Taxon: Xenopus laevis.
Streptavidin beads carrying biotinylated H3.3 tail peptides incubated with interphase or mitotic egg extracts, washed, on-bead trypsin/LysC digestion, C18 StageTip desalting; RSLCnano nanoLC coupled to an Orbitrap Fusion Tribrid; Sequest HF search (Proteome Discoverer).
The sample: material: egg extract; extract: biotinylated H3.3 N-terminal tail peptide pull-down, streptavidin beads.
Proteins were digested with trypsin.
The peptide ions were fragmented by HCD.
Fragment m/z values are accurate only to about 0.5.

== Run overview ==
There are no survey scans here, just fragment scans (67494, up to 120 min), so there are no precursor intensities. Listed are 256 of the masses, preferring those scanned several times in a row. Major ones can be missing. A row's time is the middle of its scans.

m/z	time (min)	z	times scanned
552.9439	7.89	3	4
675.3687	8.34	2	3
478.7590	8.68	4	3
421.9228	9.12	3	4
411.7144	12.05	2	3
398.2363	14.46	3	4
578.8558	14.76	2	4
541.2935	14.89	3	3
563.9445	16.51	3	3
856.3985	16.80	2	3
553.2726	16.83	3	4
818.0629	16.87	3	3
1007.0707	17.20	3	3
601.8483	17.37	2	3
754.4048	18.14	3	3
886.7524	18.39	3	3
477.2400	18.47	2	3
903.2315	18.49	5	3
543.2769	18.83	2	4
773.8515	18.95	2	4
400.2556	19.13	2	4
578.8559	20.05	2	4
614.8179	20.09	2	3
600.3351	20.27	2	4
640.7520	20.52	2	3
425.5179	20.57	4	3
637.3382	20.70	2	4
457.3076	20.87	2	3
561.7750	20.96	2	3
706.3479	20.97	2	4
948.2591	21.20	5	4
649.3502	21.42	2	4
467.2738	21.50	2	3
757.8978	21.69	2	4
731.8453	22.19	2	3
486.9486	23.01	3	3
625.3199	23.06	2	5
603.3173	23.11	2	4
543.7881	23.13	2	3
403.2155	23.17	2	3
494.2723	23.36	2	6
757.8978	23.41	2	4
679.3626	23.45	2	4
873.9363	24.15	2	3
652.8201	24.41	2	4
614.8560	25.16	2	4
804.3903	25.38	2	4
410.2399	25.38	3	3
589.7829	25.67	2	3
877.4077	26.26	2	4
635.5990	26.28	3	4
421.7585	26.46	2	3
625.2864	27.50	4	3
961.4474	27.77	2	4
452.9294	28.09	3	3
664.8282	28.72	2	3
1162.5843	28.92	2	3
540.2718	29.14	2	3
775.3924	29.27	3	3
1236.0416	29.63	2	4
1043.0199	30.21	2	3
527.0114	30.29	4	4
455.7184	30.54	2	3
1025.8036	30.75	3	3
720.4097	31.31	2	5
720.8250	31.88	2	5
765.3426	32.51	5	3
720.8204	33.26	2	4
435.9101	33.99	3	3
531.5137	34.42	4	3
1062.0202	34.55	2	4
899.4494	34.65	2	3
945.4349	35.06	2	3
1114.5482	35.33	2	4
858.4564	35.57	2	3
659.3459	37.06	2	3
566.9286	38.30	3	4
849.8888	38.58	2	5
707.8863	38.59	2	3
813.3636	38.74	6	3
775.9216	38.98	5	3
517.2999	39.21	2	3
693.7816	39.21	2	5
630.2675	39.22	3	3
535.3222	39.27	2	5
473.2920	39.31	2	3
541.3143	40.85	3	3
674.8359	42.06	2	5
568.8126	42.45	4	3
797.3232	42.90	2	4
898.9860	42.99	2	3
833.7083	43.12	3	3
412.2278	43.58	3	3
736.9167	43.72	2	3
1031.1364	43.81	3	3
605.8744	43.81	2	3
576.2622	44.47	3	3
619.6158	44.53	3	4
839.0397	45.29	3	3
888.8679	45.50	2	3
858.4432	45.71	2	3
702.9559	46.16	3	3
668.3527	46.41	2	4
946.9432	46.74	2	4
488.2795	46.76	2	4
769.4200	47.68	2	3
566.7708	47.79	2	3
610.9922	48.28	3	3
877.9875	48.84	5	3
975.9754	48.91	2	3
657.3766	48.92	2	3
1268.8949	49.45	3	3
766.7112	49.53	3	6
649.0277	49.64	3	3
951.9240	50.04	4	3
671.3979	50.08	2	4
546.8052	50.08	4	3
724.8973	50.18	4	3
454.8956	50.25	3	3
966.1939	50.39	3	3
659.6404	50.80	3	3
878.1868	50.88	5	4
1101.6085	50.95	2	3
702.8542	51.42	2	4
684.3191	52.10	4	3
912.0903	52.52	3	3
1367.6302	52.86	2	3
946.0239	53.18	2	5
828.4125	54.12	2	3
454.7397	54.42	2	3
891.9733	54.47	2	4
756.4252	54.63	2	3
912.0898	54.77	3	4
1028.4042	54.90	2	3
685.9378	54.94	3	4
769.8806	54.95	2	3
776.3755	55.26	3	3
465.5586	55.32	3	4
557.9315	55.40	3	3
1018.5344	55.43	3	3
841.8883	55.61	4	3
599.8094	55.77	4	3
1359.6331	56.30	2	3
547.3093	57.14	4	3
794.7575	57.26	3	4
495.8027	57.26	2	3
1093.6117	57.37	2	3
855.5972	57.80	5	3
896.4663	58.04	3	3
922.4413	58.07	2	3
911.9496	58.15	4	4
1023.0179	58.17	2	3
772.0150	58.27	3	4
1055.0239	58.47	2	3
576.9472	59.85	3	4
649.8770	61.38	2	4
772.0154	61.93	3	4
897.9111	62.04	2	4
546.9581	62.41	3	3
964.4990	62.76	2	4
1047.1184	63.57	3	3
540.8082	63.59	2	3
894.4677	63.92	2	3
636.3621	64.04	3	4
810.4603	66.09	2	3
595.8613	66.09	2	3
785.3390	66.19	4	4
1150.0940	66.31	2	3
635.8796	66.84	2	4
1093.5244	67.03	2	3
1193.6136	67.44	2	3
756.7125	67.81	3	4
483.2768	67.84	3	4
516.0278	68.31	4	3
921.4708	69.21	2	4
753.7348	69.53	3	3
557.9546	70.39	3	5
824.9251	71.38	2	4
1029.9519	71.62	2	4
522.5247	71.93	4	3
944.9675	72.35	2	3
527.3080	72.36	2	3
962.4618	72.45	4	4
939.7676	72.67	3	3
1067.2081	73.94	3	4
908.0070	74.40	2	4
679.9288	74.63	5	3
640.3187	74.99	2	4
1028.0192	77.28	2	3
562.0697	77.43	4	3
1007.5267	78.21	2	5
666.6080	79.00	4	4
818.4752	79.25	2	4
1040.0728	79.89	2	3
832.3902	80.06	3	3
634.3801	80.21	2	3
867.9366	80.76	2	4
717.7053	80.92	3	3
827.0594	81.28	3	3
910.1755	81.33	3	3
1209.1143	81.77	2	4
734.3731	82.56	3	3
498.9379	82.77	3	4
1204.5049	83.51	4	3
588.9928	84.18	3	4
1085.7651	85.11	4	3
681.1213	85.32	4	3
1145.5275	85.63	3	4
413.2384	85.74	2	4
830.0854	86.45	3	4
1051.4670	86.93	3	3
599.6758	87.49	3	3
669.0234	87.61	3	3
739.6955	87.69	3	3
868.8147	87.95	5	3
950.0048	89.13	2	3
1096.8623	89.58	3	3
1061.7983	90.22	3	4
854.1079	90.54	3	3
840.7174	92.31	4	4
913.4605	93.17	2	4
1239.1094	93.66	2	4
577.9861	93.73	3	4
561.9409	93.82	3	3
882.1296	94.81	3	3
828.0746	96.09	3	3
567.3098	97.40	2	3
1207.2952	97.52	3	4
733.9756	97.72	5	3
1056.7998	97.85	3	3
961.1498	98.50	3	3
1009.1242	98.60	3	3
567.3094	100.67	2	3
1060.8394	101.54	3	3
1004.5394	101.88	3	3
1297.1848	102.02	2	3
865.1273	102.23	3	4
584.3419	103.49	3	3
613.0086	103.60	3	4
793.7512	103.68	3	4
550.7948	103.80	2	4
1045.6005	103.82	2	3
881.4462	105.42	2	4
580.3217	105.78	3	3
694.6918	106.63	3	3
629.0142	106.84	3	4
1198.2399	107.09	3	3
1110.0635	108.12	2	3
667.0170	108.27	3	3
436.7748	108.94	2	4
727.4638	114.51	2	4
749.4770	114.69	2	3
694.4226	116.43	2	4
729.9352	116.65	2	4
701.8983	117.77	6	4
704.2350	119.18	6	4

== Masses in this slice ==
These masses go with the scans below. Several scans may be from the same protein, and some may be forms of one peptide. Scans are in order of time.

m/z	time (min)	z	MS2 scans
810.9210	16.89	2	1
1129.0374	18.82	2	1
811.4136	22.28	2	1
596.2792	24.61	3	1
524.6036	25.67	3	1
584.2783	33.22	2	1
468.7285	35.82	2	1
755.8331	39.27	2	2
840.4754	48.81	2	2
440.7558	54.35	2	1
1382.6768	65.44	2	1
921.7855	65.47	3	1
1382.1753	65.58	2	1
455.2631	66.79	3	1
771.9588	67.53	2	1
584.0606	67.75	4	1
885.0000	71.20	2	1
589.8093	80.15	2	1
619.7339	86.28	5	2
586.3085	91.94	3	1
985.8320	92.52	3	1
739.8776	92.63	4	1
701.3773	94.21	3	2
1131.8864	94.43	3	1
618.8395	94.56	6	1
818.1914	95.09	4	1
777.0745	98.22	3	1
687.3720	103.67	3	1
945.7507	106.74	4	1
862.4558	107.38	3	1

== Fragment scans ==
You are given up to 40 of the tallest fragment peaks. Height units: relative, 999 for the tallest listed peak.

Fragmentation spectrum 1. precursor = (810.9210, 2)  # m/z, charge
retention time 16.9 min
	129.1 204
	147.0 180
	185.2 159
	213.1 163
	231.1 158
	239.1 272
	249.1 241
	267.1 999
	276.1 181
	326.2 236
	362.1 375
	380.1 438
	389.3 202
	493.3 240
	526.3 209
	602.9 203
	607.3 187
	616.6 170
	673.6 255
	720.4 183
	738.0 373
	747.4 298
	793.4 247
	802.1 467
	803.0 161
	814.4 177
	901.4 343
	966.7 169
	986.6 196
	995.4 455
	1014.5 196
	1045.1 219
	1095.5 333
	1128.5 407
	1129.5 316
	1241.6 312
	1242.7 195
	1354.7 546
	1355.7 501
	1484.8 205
Potential peptides:
  HELLNLSSSNHLEK, probability 0.99
From: Eukaryotic translation initiation factor 3 subunit H (EIF3H, A0A974CPR7)
What each peak is:
y1-18: 129.1
y1: 147.0
a2: 239.1
b2-18: 249.1
b2: 267.1
y2: 276.1
b3-18: 362.1
b3: 380.1
y3: 389.3
b4: 493.3
y4: 526.3
b5: 607.3
b12^2: 673.6
b6: 720.4
b13^2: 738.0
precursor-18^2: 802.1
y7: 814.4
y8: 901.4
y9: 1014.5
b10: 1095.5
y10: 1128.5
y10 iso1: 1129.5
y11: 1241.6
y11 iso1: 1242.7
y12: 1354.7
y12 iso1: 1355.7

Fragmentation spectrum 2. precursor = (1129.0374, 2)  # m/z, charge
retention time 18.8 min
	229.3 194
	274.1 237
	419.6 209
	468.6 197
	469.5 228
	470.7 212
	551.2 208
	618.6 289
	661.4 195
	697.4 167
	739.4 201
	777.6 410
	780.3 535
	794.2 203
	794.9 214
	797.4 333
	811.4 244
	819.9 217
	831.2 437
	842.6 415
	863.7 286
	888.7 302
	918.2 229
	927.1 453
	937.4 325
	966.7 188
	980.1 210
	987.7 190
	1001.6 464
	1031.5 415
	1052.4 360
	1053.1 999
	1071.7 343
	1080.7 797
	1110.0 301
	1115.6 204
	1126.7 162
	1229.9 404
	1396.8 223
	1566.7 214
Potential peptides: none found

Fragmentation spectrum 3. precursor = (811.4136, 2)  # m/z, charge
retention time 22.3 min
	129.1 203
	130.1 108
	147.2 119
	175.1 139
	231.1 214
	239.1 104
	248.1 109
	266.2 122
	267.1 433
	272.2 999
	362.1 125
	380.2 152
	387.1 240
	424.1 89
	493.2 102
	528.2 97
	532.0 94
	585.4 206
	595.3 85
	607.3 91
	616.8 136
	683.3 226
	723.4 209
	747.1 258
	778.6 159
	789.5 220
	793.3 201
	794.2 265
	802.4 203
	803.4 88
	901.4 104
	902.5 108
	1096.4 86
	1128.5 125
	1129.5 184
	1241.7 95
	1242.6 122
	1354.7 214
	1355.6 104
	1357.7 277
Against scan 1, this peptide measures about 0.99 Da heavier. The peaks in common include scan 1's b2, b3, b4, b5 and y1.
Potential peptides:
  HELLNLSSSN[+0.9840]HLEK, probability 0.75
From: Eukaryotic translation initiation factor 3 subunit H (EIF3H, A0A974CPR7), if the peptide is right
What each peak is:
y1-18: 129.1
y1: 147.2
a2: 239.1
b2: 267.1
b3-18: 362.1
b3: 380.2
b4: 493.2
b5: 607.3
b7-18: 789.5
precursor-18^2: 802.4
y8: 902.5
b10: 1096.4
y10: 1129.5
y11: 1242.6

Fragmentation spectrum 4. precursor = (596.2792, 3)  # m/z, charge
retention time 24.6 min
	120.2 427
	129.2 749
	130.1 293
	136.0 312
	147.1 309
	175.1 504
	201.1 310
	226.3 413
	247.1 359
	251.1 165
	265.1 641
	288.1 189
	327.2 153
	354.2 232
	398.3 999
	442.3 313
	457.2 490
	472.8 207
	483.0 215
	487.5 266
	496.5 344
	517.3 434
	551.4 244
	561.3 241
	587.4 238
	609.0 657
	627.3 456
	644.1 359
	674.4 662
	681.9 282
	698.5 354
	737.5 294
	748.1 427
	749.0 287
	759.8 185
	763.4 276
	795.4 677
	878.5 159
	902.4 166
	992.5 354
Potential peptides:
  EYFMDQAGEMKPGRK, probability 0.99
From: Activated RNA polymerase II transcriptional coactivator p15 (sub1.S, A0A1L8HRX1)
What each peak is:
immonium F: 120.2
y1-18: 129.2
immonium Y: 136.0
y1: 147.1
a2: 265.1
y4: 457.2
y9^2: 487.5
y10^2: 551.4
y11^2: 609.0
y12^2: 674.4
y6-18: 698.5
y13^2: 748.1
y8: 902.4

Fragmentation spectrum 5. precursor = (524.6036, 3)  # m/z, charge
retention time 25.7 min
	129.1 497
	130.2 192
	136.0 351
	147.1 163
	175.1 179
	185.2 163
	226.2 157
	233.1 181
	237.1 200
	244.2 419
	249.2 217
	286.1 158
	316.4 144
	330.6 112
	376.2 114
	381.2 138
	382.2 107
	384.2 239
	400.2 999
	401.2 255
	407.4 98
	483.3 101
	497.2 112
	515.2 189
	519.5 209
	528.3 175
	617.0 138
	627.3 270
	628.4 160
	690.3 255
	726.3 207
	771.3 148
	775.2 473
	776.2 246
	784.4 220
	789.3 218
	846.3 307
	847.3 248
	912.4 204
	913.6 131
Potential peptides:
  RENPYDAVVFHPK, probability 0.99
From: Porphobilinogen deaminase (hmbs.L, A0A8J1L7F8)
What each peak is:
a1 or y1-18: 129.1
immonium Y: 136.0
y1: 147.1
y2-18: 226.2
y2: 244.2
b4^2: 249.2
b2: 286.1
b5^2: 330.6
y3: 381.2
b3: 400.2
b3 iso1: 401.2
b4: 497.2
y4: 528.3
y5: 627.3
y6: 726.3
b6: 775.2
b6 iso1: 776.2
b7: 846.3
y8: 912.4
y8 iso1: 913.6

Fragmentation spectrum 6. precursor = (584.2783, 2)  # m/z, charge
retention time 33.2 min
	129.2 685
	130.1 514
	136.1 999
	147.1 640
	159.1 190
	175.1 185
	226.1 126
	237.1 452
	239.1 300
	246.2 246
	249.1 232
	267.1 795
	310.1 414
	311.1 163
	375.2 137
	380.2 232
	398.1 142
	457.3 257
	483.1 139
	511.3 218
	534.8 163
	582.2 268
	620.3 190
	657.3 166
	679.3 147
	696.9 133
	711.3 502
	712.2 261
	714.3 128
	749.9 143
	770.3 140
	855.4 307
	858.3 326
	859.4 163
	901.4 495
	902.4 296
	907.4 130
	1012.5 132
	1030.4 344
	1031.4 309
Potential peptides:
  HEMLAEFYK, probability 0.99
From: TATA-binding protein interacting (TIP20) domain-containing protein (XELAEV_18017531mg, A0A974DDC4)
What each peak is:
immonium Y: 136.1
y1: 147.1
a2: 239.1
b2-18: 249.1
b2: 267.1
y2: 310.1
b3-18: 380.2
b3: 398.1
y3: 457.3
b4 or b8^2: 511.3
b5: 582.2
y5: 657.3
b6: 711.3
b6 iso1: 712.2
y6: 770.3
b7: 858.3
b7 iso1: 859.4
y7: 901.4
y7 iso1: 902.4
y8-18: 1012.5
y8: 1030.4

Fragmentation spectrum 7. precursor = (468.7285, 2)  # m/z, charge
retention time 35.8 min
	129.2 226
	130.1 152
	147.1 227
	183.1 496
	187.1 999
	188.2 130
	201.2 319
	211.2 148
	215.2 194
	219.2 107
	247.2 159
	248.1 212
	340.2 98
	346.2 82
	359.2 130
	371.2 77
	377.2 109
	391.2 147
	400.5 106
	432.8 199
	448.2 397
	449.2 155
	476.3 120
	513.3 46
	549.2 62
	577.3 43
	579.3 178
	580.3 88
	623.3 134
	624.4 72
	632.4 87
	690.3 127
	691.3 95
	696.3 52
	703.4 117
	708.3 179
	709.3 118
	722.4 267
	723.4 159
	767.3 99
Potential peptides:
  EVEMGPFK, probability 0.95
From: TATA-binding protein interacting (TIP20) domain-containing protein (XELAEV_18017531mg, A0A974DDC4)
What each peak is:
y1-18: 129.2
y1: 147.1
a2: 201.2
b2-18: 211.2
b3-18: 340.2
y3: 391.2
y4: 448.2
y4 iso1: 449.2
y5: 579.3
y5 iso1: 580.3
y6-18: 690.3
y6: 708.3

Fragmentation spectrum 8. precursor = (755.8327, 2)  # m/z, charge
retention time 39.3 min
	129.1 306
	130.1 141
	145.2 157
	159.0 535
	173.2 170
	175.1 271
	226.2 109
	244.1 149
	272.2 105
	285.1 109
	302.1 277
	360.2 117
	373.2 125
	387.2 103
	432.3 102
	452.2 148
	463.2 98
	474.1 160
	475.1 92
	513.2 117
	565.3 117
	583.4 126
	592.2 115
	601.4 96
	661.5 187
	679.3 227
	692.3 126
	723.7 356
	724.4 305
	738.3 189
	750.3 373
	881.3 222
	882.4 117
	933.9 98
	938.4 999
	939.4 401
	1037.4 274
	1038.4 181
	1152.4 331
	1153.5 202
Potential peptides:
  TAWDVGMASESSNR, probability 0.99
From: Nuclear factor 7, brain (Q92021)
What each peak is:
a2: 145.2
immonium W: 159.0
b2: 173.2
y1: 175.1
y2-17: 272.2
y8-18^2: 432.3
y4: 463.2
b4: 474.1
y5: 592.2
y6: 679.3
y7: 750.3
y8: 881.3
y8 iso1: 882.4
y9: 938.4
y9 iso1: 939.4
y10: 1037.4
y10 iso1: 1038.4
y11: 1152.4
y11 iso1: 1153.5

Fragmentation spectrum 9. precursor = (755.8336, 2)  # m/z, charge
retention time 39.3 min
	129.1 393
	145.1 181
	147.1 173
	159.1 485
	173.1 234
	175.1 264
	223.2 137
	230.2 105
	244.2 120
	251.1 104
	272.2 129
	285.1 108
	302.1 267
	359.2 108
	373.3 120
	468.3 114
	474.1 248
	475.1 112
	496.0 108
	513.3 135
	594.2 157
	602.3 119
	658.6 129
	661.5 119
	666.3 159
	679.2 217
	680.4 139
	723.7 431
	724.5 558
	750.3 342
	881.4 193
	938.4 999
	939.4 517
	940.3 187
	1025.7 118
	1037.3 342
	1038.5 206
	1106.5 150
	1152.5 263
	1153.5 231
Same precursor as scan 8 and at about the same time. Recurring here: scan 8's b4, y1, y6, y7, y8, y9, y10 and y11.
Potential peptides:
  TAWDVGMASESSNR, probability 0.99
From: Nuclear factor 7, brain (Q92021)
What each peak is:
a2: 145.1
immonium W: 159.1
b2: 173.1
y1: 175.1
y2-17: 272.2
b3: 359.2
b4: 474.1
a6: 602.3
y6: 679.2
y7: 750.3
y8: 881.4
y9: 938.4
y9 iso1: 939.4
y10: 1037.3
y10 iso1: 1038.5
y11: 1152.5
y11 iso1: 1153.5

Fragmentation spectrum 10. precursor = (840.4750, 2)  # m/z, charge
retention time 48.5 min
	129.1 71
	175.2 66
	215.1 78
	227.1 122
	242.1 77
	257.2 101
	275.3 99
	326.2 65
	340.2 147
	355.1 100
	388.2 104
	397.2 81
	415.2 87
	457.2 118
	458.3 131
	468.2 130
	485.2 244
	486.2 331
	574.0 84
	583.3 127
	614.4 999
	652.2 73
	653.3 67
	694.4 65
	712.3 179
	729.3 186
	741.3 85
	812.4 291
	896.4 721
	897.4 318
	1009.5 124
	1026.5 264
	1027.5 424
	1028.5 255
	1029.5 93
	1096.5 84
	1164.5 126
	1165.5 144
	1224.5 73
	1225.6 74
Potential peptides: no reliable match

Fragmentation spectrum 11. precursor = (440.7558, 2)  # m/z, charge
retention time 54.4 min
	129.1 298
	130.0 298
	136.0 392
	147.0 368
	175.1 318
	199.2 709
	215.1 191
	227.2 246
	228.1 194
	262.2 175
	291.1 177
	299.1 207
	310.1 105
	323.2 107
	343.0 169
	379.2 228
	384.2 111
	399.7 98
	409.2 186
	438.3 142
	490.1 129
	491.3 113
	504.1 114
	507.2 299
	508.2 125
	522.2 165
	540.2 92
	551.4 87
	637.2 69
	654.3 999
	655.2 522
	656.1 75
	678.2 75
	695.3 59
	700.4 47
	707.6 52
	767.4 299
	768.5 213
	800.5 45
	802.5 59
Potential peptides:
  LLFQGFR, probability 0.90
From: non-specific serine/threonine protein kinase (braf.L, Q4F9K6)
What each peak is:
y1: 175.1
a2: 199.2
b2: 227.2
y3: 379.2
y6^2: 384.2
y4: 507.2
y4 iso1: 508.2
y5-17: 637.2
y5: 654.3
y5 iso1: 655.2
y6: 767.4

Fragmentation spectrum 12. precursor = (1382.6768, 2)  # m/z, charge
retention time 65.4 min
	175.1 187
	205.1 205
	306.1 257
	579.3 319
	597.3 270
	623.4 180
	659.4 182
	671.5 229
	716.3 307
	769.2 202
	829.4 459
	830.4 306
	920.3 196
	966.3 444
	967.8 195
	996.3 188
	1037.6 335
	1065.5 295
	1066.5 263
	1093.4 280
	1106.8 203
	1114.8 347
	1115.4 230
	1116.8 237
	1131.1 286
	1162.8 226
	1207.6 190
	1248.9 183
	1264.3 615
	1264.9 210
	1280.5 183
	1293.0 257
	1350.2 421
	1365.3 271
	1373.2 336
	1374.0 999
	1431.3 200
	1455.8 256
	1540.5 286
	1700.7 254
Potential peptides:
  HVNIDHLHVGWYQSTFYGTFVSR as its M+1 isotope, probability 0.99
From: Eukaryotic translation initiation factor 3 subunit H (EIF3H, A0A974CPR7)
What each peak is:
y1: 175.1
b5: 579.3
b6: 716.3
y7 or b7: 829.4
b8: 966.3
y16^2 or b16^2: 967.8
a9: 1037.6
b9: 1065.5
y18^2: 1093.4
y20^2: 1207.6
y21^2: 1264.3
precursor-18^2: 1373.2
precursor-17^2: 1374.0
y12: 1455.8

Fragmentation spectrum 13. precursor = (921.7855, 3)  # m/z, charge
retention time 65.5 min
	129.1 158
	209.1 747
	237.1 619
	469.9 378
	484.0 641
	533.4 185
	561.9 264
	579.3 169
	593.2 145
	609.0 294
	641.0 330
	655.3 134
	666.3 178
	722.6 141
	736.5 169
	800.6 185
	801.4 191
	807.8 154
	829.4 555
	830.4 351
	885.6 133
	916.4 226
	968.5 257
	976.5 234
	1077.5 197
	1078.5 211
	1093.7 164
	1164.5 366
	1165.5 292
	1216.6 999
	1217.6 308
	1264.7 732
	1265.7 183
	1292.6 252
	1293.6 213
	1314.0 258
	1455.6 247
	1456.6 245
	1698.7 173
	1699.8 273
Potential peptides:
  HVNIDHLHVGWYQSTFYGTFVSR, probability 0.99
From: Eukaryotic translation initiation factor 3 subunit H (EIF3H, A0A974CPR7)
What each peak is:
a2: 209.1
b2: 237.1
b8^2: 484.0
b9^2: 533.4
b10^2: 561.9
b5: 579.3
b11^2: 655.3
y6: 666.3
b12^2: 736.5
b13^2: 800.6
a7: 801.4
y7 or b7: 829.4
b15-18^2: 885.6
y8: 976.5
y9: 1077.5
b18^2: 1078.5
y10: 1164.5
y10 iso1: 1165.5
y11: 1292.6
y11 iso1: 1293.6
y22^2: 1314.0
y12: 1455.6
y12 iso1: 1456.6
y14: 1698.7

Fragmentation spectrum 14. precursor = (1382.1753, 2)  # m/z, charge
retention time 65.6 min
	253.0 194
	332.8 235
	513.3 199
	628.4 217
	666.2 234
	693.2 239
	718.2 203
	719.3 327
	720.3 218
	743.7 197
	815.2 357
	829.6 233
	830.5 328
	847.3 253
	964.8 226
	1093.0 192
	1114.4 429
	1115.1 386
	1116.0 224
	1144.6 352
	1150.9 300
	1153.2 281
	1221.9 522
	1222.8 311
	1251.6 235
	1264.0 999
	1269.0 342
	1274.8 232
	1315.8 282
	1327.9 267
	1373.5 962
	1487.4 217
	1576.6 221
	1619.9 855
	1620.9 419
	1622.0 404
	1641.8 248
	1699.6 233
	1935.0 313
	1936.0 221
Potential peptides:
  HVNIDHLHVGWYQSTFYGTFVSR, probability 0.90
From: Eukaryotic translation initiation factor 3 subunit H (EIF3H, A0A974CPR7)
What each peak is:
y6: 666.2
y7 or b7: 829.6
y18^2: 1093.0
y19^2: 1150.9
b21^2: 1251.6
y21^2: 1264.0
y11-18: 1274.8
precursor-18^2: 1373.5
y13: 1641.8
y16 or b16: 1935.0

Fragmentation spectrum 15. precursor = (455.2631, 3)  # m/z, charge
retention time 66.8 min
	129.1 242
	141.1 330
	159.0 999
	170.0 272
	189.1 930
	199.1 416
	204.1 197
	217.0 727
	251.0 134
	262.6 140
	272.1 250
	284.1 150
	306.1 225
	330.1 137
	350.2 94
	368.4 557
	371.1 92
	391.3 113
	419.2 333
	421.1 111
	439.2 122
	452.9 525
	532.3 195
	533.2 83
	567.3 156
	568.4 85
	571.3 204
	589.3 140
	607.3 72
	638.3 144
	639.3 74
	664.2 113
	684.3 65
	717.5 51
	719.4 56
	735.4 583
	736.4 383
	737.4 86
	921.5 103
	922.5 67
Potential peptides:
  SELLWPAHILGK, probability 0.99
From: Zinc finger protein 830 (znf830, Q63ZM9)
What each peak is:
y1-18: 129.1
immonium W: 159.0
a2: 189.1
b2-18: 199.1
y2: 204.1
b2: 217.0
y5^2: 284.1
b3: 330.1
y7^2: 368.4
y5: 567.3
y6: 638.3
y6 iso1: 639.3
y7: 735.4
y8: 921.5
y8 iso1: 922.5

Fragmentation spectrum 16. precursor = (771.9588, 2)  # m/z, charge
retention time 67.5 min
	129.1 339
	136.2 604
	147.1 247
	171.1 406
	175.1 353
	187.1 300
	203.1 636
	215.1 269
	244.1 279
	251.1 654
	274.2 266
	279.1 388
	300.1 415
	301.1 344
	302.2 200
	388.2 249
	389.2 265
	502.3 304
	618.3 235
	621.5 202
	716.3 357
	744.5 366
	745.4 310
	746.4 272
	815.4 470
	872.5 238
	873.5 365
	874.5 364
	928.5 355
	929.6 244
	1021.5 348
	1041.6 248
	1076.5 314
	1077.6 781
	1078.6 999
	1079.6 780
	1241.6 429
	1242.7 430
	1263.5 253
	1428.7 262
Potential peptides:
  ITSEALLVTQQIVK, probability 0.99
From: a variant or close relative of TATA-binding protein interacting (TIP20) domain-containing protein (XELAEV_18017531mg, A0A974DDC4)
What each peak is:
y1-18: 129.1
y1: 147.1
a2: 187.1
b2: 215.1
a3: 274.2
b5: 502.3
y11^2: 621.5
y6: 716.3
y7: 815.4
y8: 928.5
y8 iso1: 929.6
y9: 1041.6
y11: 1241.6

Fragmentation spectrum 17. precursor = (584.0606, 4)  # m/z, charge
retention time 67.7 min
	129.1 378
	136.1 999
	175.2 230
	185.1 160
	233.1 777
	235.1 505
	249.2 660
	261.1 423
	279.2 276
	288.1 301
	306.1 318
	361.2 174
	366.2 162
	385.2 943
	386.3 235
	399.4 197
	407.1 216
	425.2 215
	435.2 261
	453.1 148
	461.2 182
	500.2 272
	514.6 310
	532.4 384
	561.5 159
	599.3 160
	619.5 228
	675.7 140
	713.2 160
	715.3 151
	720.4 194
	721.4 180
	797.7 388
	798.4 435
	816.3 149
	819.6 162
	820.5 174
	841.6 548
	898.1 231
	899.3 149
Potential peptides:
  LYPYLSPFLHDSGKNVDPLR as its M+2 isotope, probability 0.99
From: Nuclear factor 7, brain (Q92021)
What each peak is:
immonium Y: 136.1
y1: 175.2
a2: 249.2
y2: 288.1
y3: 385.2
y3 iso1: 386.3
y4: 500.2
y14^3: 532.4
y15^3: 561.5
y5: 599.3
y11^2: 619.5
y12^2: 675.7
y6: 713.2
y14^2: 798.4
b7-18: 816.3
y7 or y15^2: 841.6
y16^2: 898.1

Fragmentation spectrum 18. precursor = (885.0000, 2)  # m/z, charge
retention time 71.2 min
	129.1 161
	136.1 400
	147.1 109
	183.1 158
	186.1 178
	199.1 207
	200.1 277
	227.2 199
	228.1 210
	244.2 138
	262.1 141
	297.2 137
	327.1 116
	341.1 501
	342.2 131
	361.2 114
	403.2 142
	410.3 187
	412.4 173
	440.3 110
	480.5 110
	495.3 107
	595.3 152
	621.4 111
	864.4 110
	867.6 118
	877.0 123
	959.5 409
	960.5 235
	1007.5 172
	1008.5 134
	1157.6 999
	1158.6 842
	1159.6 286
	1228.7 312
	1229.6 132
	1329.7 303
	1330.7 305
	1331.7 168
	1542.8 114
Potential peptides:
  ILNVTAPTPQQLQAFK, probability 0.90
From: non-specific serine/threonine protein kinase (braf.L, Q4F9K6)
What each peak is:
y1-18: 129.1
y1: 147.1
a2: 199.1
b2: 227.2
b3: 341.1
a4: 412.4
b4: 440.3
y8^2: 480.5
b6-17: 595.3
precursor-17^2: 877.0
y8: 959.5
y8 iso1: 960.5
y10: 1157.6
y10 iso1: 1158.6
y11: 1228.7
y11 iso1: 1229.6
y12: 1329.7
y12 iso1: 1330.7
y14: 1542.8

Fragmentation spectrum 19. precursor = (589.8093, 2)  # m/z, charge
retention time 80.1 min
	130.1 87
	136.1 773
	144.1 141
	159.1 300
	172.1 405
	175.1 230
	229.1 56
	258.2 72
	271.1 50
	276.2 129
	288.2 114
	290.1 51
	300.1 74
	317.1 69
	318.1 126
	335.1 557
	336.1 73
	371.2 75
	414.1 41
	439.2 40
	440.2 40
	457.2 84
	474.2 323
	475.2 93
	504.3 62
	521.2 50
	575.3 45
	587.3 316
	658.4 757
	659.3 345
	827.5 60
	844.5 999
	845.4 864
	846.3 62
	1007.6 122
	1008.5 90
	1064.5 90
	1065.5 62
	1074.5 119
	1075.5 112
Potential peptides:
  NGYWAIWLR, probability 0.99
From: Nuclear factor 7, brain (Q92021)
What each peak is:
immonium Y: 136.1
a2: 144.1
immonium W: 159.1
b2: 172.1
y1: 175.1
y2-17: 271.1
y2: 288.2
b3-18: 317.1
b3-17: 318.1
b3: 335.1
y3-17: 457.2
y3: 474.2
y3 iso1: 475.2
b4: 521.2
b5-17: 575.3
y4: 587.3
y5: 658.4
y5 iso1: 659.3
y6-17: 827.5
y6: 844.5
y7: 1007.6
y7 iso1: 1008.5
y8: 1064.5
y8 iso1: 1065.5

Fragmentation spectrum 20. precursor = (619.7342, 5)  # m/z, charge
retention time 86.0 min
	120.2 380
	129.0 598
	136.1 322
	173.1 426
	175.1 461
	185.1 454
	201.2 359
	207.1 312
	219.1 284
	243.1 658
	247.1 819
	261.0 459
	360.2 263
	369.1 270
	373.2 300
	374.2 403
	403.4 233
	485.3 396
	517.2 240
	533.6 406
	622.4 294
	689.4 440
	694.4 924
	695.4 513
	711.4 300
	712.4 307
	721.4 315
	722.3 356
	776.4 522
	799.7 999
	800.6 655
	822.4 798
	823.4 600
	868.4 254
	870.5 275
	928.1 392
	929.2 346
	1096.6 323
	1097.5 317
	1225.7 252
Potential peptides:
  VIRPLDQPSSFDAAPYIKDLFTCTIKR, probability 0.90
From: TATA-binding protein interacting (TIP20) domain-containing protein (XELAEV_18017531mg, A0A974DDC4)
What each peak is:
immonium F: 120.2
immonium Y: 136.1
y1: 175.1
a2 or b3^2: 185.1
b3: 369.1
y4: 517.2
y13^3: 533.6
b6: 694.4
b6 iso1: 695.4
y6: 721.4
y13^2: 799.7
b7: 822.4
y7: 868.4
y15^2 or b16-18^2: 870.5
y16^2: 928.1
y9: 1096.6

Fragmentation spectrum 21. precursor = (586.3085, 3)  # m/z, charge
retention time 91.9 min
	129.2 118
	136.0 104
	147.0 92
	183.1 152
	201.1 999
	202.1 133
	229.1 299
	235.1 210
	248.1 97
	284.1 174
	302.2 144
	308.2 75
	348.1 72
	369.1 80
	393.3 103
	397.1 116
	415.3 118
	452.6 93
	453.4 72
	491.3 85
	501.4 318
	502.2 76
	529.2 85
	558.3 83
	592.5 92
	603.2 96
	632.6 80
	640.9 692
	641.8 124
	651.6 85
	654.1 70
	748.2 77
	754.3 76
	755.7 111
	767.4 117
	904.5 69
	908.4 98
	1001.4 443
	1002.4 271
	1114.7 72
Potential peptides:
  DLLDSVLPHLYNETK, probability 0.99
From: TATA-binding protein interacting (TIP20) domain-containing protein (XELAEV_18017531mg, A0A974DDC4)
What each peak is:
y1-18: 129.2
immonium Y: 136.0
y1: 147.0
a2: 201.1
b2: 229.1
y2: 248.1
y7^3: 302.2
y7^2: 452.6
y4: 491.3
y8^2: 501.4
y5: 654.1
b13^2: 755.7
y6: 767.4
y7: 904.5
y8: 1001.4
y8 iso1: 1002.4
y9: 1114.7

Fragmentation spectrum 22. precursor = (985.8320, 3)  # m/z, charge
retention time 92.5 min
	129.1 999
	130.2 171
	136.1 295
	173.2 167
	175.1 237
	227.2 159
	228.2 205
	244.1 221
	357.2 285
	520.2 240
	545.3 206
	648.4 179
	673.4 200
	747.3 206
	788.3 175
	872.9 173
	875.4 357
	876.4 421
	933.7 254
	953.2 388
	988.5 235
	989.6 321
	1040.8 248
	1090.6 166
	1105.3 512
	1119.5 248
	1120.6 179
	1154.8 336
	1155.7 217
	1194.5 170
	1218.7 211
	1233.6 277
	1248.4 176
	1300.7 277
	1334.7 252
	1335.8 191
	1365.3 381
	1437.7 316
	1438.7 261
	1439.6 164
Potential peptides:
  VKEYQVETIVDTLCTNMLSDKEQLR, probability 0.99
From: TATA-binding protein interacting (TIP20) domain-containing protein (XELAEV_18017531mg, A0A974DDC4)
What each peak is:
immonium Y: 136.1
y1: 175.1
b2: 228.2
b3: 357.2
b4: 520.2
y4: 545.3
b5: 648.4
y5: 673.4
b6: 747.3
y6: 788.3
y7: 875.4
b7: 876.4
y16^2: 933.7
y24^3: 953.2
y8: 988.5
y17^2: 989.6
y18^2 or b18^2: 1040.8
b9: 1090.6
y19^2: 1105.3
y9: 1119.5
y9 iso1: 1120.6
y20^2: 1154.8
y21^2: 1218.7
y10: 1233.6
y11 or b23^2: 1334.7
y12: 1437.7
y12 iso1: 1438.7

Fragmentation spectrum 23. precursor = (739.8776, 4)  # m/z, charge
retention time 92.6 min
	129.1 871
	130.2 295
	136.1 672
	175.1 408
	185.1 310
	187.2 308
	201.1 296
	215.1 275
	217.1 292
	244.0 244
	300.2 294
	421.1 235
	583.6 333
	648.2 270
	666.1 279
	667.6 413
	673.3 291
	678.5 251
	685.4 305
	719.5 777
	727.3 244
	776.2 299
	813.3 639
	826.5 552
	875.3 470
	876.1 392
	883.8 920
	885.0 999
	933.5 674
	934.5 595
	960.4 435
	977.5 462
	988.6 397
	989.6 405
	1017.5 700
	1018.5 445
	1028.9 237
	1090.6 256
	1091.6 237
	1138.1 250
Potential peptides:
  VKEYQVETIVDTLCTNMLSDKEQLR as its M+1 isotope, probability 0.98
From: TATA-binding protein interacting (TIP20) domain-containing protein (XELAEV_18017531mg, A0A974DDC4)
What each peak is:
immonium Y: 136.1
y1: 175.1
b5: 648.2
y5: 673.3
y12^2: 719.5
y13^2: 776.2
y14^2: 826.5
y15^2: 883.8
y16^2: 933.5
b8-17: 960.4
b8: 977.5
y8: 988.6
b9: 1090.6

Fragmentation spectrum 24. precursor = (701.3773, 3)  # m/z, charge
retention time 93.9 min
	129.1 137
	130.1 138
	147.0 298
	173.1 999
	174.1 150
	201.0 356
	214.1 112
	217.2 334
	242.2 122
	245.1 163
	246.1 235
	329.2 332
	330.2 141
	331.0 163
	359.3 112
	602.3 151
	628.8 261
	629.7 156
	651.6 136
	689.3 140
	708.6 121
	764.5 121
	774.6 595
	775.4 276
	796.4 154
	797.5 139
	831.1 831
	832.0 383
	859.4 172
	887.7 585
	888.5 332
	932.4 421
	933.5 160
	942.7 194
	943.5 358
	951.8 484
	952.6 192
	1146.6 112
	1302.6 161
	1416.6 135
Potential peptides:
  SLQLLMDRVDELSQDIVK, probability 0.99
From: Eukaryotic translation initiation factor 3 subunit H (EIF3H, A0A974CPR7)
What each peak is:
y1-18: 129.1
y1-17: 130.1
y1: 147.0
a2: 173.1
b2: 201.0
y2: 246.1
b3: 329.2
y3: 359.3
y5: 602.3
y11^2: 651.6
y6: 689.3
y13^2: 774.6
y14^2: 831.1
y15^2: 887.7
y16-18^2: 942.7
y16^2: 951.8
y12: 1416.6

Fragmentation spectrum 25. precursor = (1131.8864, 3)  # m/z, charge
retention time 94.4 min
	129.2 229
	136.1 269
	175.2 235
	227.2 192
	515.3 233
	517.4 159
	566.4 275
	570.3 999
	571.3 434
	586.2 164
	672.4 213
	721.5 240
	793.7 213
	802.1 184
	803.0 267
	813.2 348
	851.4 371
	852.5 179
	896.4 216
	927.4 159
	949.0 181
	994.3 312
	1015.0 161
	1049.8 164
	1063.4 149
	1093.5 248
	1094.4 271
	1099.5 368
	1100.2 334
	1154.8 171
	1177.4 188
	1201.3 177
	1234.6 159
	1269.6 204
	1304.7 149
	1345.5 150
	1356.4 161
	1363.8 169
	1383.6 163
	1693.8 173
Potential peptides:
  DRSSS[+79.9663]APNVHINTIEPVNIDDLIQDPGLQR, probability 0.40
  DRSS[+79.9663]SAPNVHINTIEPVNIDDLIQDPGLQR, probability 0.25
  DRS[+79.9663]SSAPNVHINTIEPVNIDDLIQDPGLQR, probability 0.25
Too few site-determining ions to place the modification firmly.
From: non-specific serine/threonine protein kinase (braf.L, Q4F9K6)
What each peak is under the best match:
y1: 175.2
b5-98: 515.3
b10-98^2: 517.4
b10^2: 566.4
y5: 570.3
y5 iso1: 571.3
b6-98: 586.2
y7: 813.2
b15^2: 851.4
b9-98: 896.4
b9: 994.3
b19^2: 1063.4
y29^3: 1093.5
precursor-98^3: 1099.5
b22^2: 1234.6
y11: 1269.6
b25-98^2: 1363.8

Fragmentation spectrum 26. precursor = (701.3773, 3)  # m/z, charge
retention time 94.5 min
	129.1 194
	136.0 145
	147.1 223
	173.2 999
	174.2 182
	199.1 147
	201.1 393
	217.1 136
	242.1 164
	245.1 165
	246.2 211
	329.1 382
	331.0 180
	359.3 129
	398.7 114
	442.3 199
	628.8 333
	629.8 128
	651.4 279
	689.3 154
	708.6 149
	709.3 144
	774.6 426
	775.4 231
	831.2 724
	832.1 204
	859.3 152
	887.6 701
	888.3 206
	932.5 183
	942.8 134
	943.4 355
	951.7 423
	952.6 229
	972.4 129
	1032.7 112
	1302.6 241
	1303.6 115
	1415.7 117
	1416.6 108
The same precursor as scan 24. Shared peaks include that scan's y2, y3, y6, y11^2, y13^2, y14^2, y15^2 and y16^2.
Potential peptides:
  SLQLLMDRVDELSQDIVK, probability 0.99
From: Eukaryotic translation initiation factor 3 subunit H (EIF3H, A0A974CPR7)
What each peak is:
y1-18: 129.1
y1: 147.1
a2: 173.2
b2: 201.1
y2: 246.2
b3: 329.1
y3: 359.3
b4: 442.3
y11^2: 651.4
y6: 689.3
y12^2: 709.3
y13^2: 774.6
y14^2: 831.2
y15^2: 887.6
y16^2: 951.7

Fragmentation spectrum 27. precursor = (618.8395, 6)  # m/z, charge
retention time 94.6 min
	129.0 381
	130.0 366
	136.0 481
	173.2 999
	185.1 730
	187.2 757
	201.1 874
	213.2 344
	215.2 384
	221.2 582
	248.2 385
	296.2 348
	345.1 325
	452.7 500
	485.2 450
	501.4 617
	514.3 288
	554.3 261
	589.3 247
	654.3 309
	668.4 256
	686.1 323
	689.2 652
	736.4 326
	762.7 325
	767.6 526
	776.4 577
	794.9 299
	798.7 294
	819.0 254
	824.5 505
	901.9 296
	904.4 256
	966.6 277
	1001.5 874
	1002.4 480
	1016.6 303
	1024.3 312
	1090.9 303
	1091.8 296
Potential peptides:
  VTLVTFNSAAHNKPSLIRDLLDSVLPHLYNETK as its M+2 isotope, probability 0.85
From: TATA-binding protein interacting (TIP20) domain-containing protein (XELAEV_18017531mg, A0A974DDC4)
What each peak is:
y1-18: 129.0
immonium Y: 136.0
a2: 173.2
b2: 201.1
y2: 248.2
b3-18: 296.2
y7^2: 452.7
y8^2: 501.4
b5: 514.3
y5: 654.3
b19^3: 689.2
y6: 767.6
y23^3: 901.9
y7: 904.4
b18-18^2: 966.6
y8: 1001.5
y8 iso1: 1002.4

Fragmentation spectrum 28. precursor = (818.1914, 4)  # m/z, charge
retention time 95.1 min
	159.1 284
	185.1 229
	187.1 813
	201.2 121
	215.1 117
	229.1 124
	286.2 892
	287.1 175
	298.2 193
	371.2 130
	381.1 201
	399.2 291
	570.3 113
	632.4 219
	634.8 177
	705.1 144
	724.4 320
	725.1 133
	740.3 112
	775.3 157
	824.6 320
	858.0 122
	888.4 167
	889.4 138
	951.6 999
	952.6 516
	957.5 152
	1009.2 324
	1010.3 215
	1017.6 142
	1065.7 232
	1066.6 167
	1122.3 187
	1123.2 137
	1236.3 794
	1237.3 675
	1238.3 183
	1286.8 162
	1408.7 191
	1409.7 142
Potential peptides:
  SVVIPSLTPMLLDPTSAHPNLHLSDGLTSVR as its M+2 isotope, probability 0.90
From: Nuclear factor 7, brain (Q92021)
What each peak is:
a2: 159.1
b2: 187.1
b3: 286.2
a4: 371.2
b4: 399.2
y6: 632.4
y18^3: 634.8
y23^3: 824.6
y18^2: 951.6
y27^3: 957.5
y19^2: 1009.2
y20^2: 1065.7
y21^2: 1122.3
y23^2: 1236.3
y24^2: 1286.8
y13: 1408.7
y13 iso1: 1409.7

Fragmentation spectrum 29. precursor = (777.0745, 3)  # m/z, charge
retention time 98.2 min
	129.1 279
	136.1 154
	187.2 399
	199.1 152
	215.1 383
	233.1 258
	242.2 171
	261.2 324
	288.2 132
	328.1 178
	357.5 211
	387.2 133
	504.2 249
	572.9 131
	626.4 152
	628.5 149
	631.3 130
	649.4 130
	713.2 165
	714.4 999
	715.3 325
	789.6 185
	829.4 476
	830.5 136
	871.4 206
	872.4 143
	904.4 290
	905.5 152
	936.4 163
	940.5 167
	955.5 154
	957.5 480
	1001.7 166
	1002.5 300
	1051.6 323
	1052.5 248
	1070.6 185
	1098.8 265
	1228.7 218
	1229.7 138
Potential peptides:
  AKDQDILSMVSALQDPETVLR, probability 0.90
From: Porphobilinogen deaminase (hmbs.L, A0A8J1L7F8)
What each peak is:
y2: 288.2
y3: 387.2
y6: 714.4
y6 iso1: 715.3
y7: 829.4
y7 iso1: 830.5
b8: 871.4
b8 iso1: 872.4
y8-17: 940.5
y8: 957.5
b9: 1002.5
y9: 1070.6
y11: 1228.7
y11 iso1: 1229.7

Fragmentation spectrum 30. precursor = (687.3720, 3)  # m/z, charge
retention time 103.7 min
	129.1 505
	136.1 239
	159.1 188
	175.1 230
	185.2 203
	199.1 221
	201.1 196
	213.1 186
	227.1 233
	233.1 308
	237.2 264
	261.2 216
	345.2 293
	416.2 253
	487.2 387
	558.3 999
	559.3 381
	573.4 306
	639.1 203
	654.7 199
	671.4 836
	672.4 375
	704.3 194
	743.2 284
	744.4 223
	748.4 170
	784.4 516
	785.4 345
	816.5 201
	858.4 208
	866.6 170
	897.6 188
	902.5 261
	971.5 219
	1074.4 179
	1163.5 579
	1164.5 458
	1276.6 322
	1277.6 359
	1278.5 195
Potential peptides:
  KLDEQEDFSAIILAAAGLR, probability 0.99
From: Porphobilinogen deaminase (hmbs.L, A0A8J1L7F8)
What each peak is:
y1: 175.1
y3: 345.2
y4: 416.2
y5: 487.2
y6: 558.3
y6 iso1: 559.3
b10-18^2: 573.4
b11^2: 639.1
y7: 671.4
y7 iso1: 672.4
b6: 743.2
y8: 784.4
b7: 858.4
y9: 897.6
b9-18: 1074.4
b10: 1163.5
b10 iso1: 1164.5
b11: 1276.6

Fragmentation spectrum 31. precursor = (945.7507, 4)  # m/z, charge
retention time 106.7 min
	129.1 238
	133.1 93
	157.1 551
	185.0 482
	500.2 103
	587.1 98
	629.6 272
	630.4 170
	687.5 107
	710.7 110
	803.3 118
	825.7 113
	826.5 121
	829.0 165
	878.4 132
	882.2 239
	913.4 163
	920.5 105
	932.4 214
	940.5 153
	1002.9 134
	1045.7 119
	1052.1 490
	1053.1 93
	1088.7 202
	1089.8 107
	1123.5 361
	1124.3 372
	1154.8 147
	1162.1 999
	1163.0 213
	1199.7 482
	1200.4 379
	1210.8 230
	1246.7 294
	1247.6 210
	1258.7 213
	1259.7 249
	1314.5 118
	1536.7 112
Potential peptides:
  ALLDSQFSYQHAIEESVVLIYDPIKTSQGSLSLK, probability 0.90
From: Eukaryotic translation initiation factor 3 subunit H (EIF3H, A0A974CPR7)
What each peak is:
y1-18: 129.1
a2: 157.1
b2: 185.0
b5: 500.2
y13^2: 687.5
y15^2: 825.7
y16^2: 882.2
y9: 920.5
y27^3: 1002.9
y30^3: 1123.5
y31^3 or y11: 1162.1
y32^3: 1199.7
y12: 1258.7
y24^2: 1314.5
y14: 1536.7

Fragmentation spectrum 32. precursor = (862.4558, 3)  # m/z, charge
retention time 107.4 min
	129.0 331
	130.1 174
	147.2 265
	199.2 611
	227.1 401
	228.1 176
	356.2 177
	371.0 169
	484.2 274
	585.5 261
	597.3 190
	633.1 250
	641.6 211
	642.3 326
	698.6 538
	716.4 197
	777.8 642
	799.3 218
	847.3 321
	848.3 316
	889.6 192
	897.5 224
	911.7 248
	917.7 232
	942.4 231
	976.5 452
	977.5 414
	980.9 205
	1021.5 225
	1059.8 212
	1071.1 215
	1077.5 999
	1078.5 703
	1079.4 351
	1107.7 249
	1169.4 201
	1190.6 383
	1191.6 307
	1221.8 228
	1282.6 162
Potential peptides:
  LLEQLKEQGENLLTEMENNLVK, probability 0.99
From: Nuclear factor 7, brain (Q92021)
What each peak is:
y1-18: 129.0
y1: 147.2
a2: 199.2
b2: 227.1
b3: 356.2
b4: 484.2
b5: 597.3
b11-18^2: 633.1
b11^2: 642.3
b12^2: 698.6
y6: 716.4
y7: 847.3
y8: 976.5
b9-18: 1021.5
y9: 1077.5
y9 iso1: 1078.5
y10: 1190.6
y10 iso1: 1191.6
b11: 1282.6

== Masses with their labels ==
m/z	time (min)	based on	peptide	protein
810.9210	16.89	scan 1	HELLNLSSSNHLEK	EIF3H
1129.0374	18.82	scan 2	unknown	-
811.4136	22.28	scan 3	HELLNLSSSN[+0.9840]HLEK (uncertain)	EIF3H, if the peptide is right
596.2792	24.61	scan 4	EYFMDQAGEMKPGRK	sub1.S
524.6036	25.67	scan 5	RENPYDAVVFHPK	hmbs.L
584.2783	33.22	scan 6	HEMLAEFYK	TATA-binding protein interacting (TIP20) domain-containing protein (A0A974DDC4)
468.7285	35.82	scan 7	EVEMGPFK	TATA-binding protein interacting (TIP20) domain-containing protein (A0A974DDC4)
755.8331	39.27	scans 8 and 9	TAWDVGMASESSNR	Nuclear factor 7, brain (Q92021)
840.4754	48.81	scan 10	unknown	-
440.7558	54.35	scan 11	LLFQGFR	braf.L
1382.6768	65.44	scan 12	HVNIDHLHVGWYQSTFYGTFVSR as its M+1 isotope	EIF3H
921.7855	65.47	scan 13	HVNIDHLHVGWYQSTFYGTFVSR	EIF3H
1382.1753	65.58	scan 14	HVNIDHLHVGWYQSTFYGTFVSR	EIF3H
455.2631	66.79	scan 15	SELLWPAHILGK	znf830
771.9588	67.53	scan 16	ITSEALLVTQQIVK	a variant or close relative of TATA-binding protein interacting (TIP20) domain-containing protein (A0A974DDC4)
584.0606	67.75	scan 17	LYPYLSPFLHDSGKNVDPLR as its M+2 isotope	Nuclear factor 7, brain (Q92021)
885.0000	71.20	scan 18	ILNVTAPTPQQLQAFK	braf.L
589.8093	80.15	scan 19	NGYWAIWLR	Nuclear factor 7, brain (Q92021)
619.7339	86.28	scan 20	VIRPLDQPSSFDAAPYIKDLFTCTIKR	TATA-binding protein interacting (TIP20) domain-containing protein (A0A974DDC4)
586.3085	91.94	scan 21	DLLDSVLPHLYNETK	TATA-binding protein interacting (TIP20) domain-containing protein (A0A974DDC4)
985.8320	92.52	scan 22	VKEYQVETIVDTLCTNMLSDKEQLR	TATA-binding protein interacting (TIP20) domain-containing protein (A0A974DDC4)
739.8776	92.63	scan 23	VKEYQVETIVDTLCTNMLSDKEQLR as its M+1 isotope	TATA-binding protein interacting (TIP20) domain-containing protein (A0A974DDC4)
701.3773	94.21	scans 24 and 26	SLQLLMDRVDELSQDIVK	EIF3H
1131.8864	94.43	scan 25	DRSSS[+79.9663]APNVHINTIEPVNIDDLIQDPGLQR (site uncertain)	braf.L
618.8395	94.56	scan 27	VTLVTFNSAAHNKPSLIRDLLDSVLPHLYNETK as its M+2 isotope	TATA-binding protein interacting (TIP20) domain-containing protein (A0A974DDC4)
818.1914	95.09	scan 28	SVVIPSLTPMLLDPTSAHPNLHLSDGLTSVR as its M+2 isotope	Nuclear factor 7, brain (Q92021)
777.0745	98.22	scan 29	AKDQDILSMVSALQDPETVLR	hmbs.L
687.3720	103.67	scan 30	KLDEQEDFSAIILAAAGLR	hmbs.L
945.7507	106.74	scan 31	ALLDSQFSYQHAIEESVVLIYDPIKTSQGSLSLK	EIF3H
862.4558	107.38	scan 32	LLEQLKEQGENLLTEMENNLVK	Nuclear factor 7, brain (Q92021)

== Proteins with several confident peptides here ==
- Scans 1, 12, 13, 14, 24, 26 and 31: 4 peptides of Eukaryotic translation initiation factor 3 subunit H (EIF3H, A0A974CPR7). These scans cover residues 91-147 and 210-241 of its 334 residues. Scan 3 may belong here too.
- Scans 5, 29 and 30: 3 peptides of Porphobilinogen deaminase (hmbs.L, A0A8J1L7F8). These scans cover residues 112-124, 172-190 and 222-242 of its 357 residues.
- Scans 6, 7, 16, 20, 21, 22, 23 and 27: 7 peptides of TATA-binding protein interacting (TIP20) domain-containing protein (XELAEV_18017531mg, A0A974DDC4) or of its close relatives.
- Scans 8, 9, 17, 19, 28 and 32: 5 peptides of Nuclear factor 7, brain (Q92021). These scans cover residues 328-349, 425-455, 497-510, 520-528 and 585-604 of its 609 residues.
- Scans 11, 18 and 25: 3 peptides of non-specific serine/threonine protein kinase (braf.L, Q4F9K6). These scans cover residues 247-253, 353-382 and 518-533 of its 802 residues.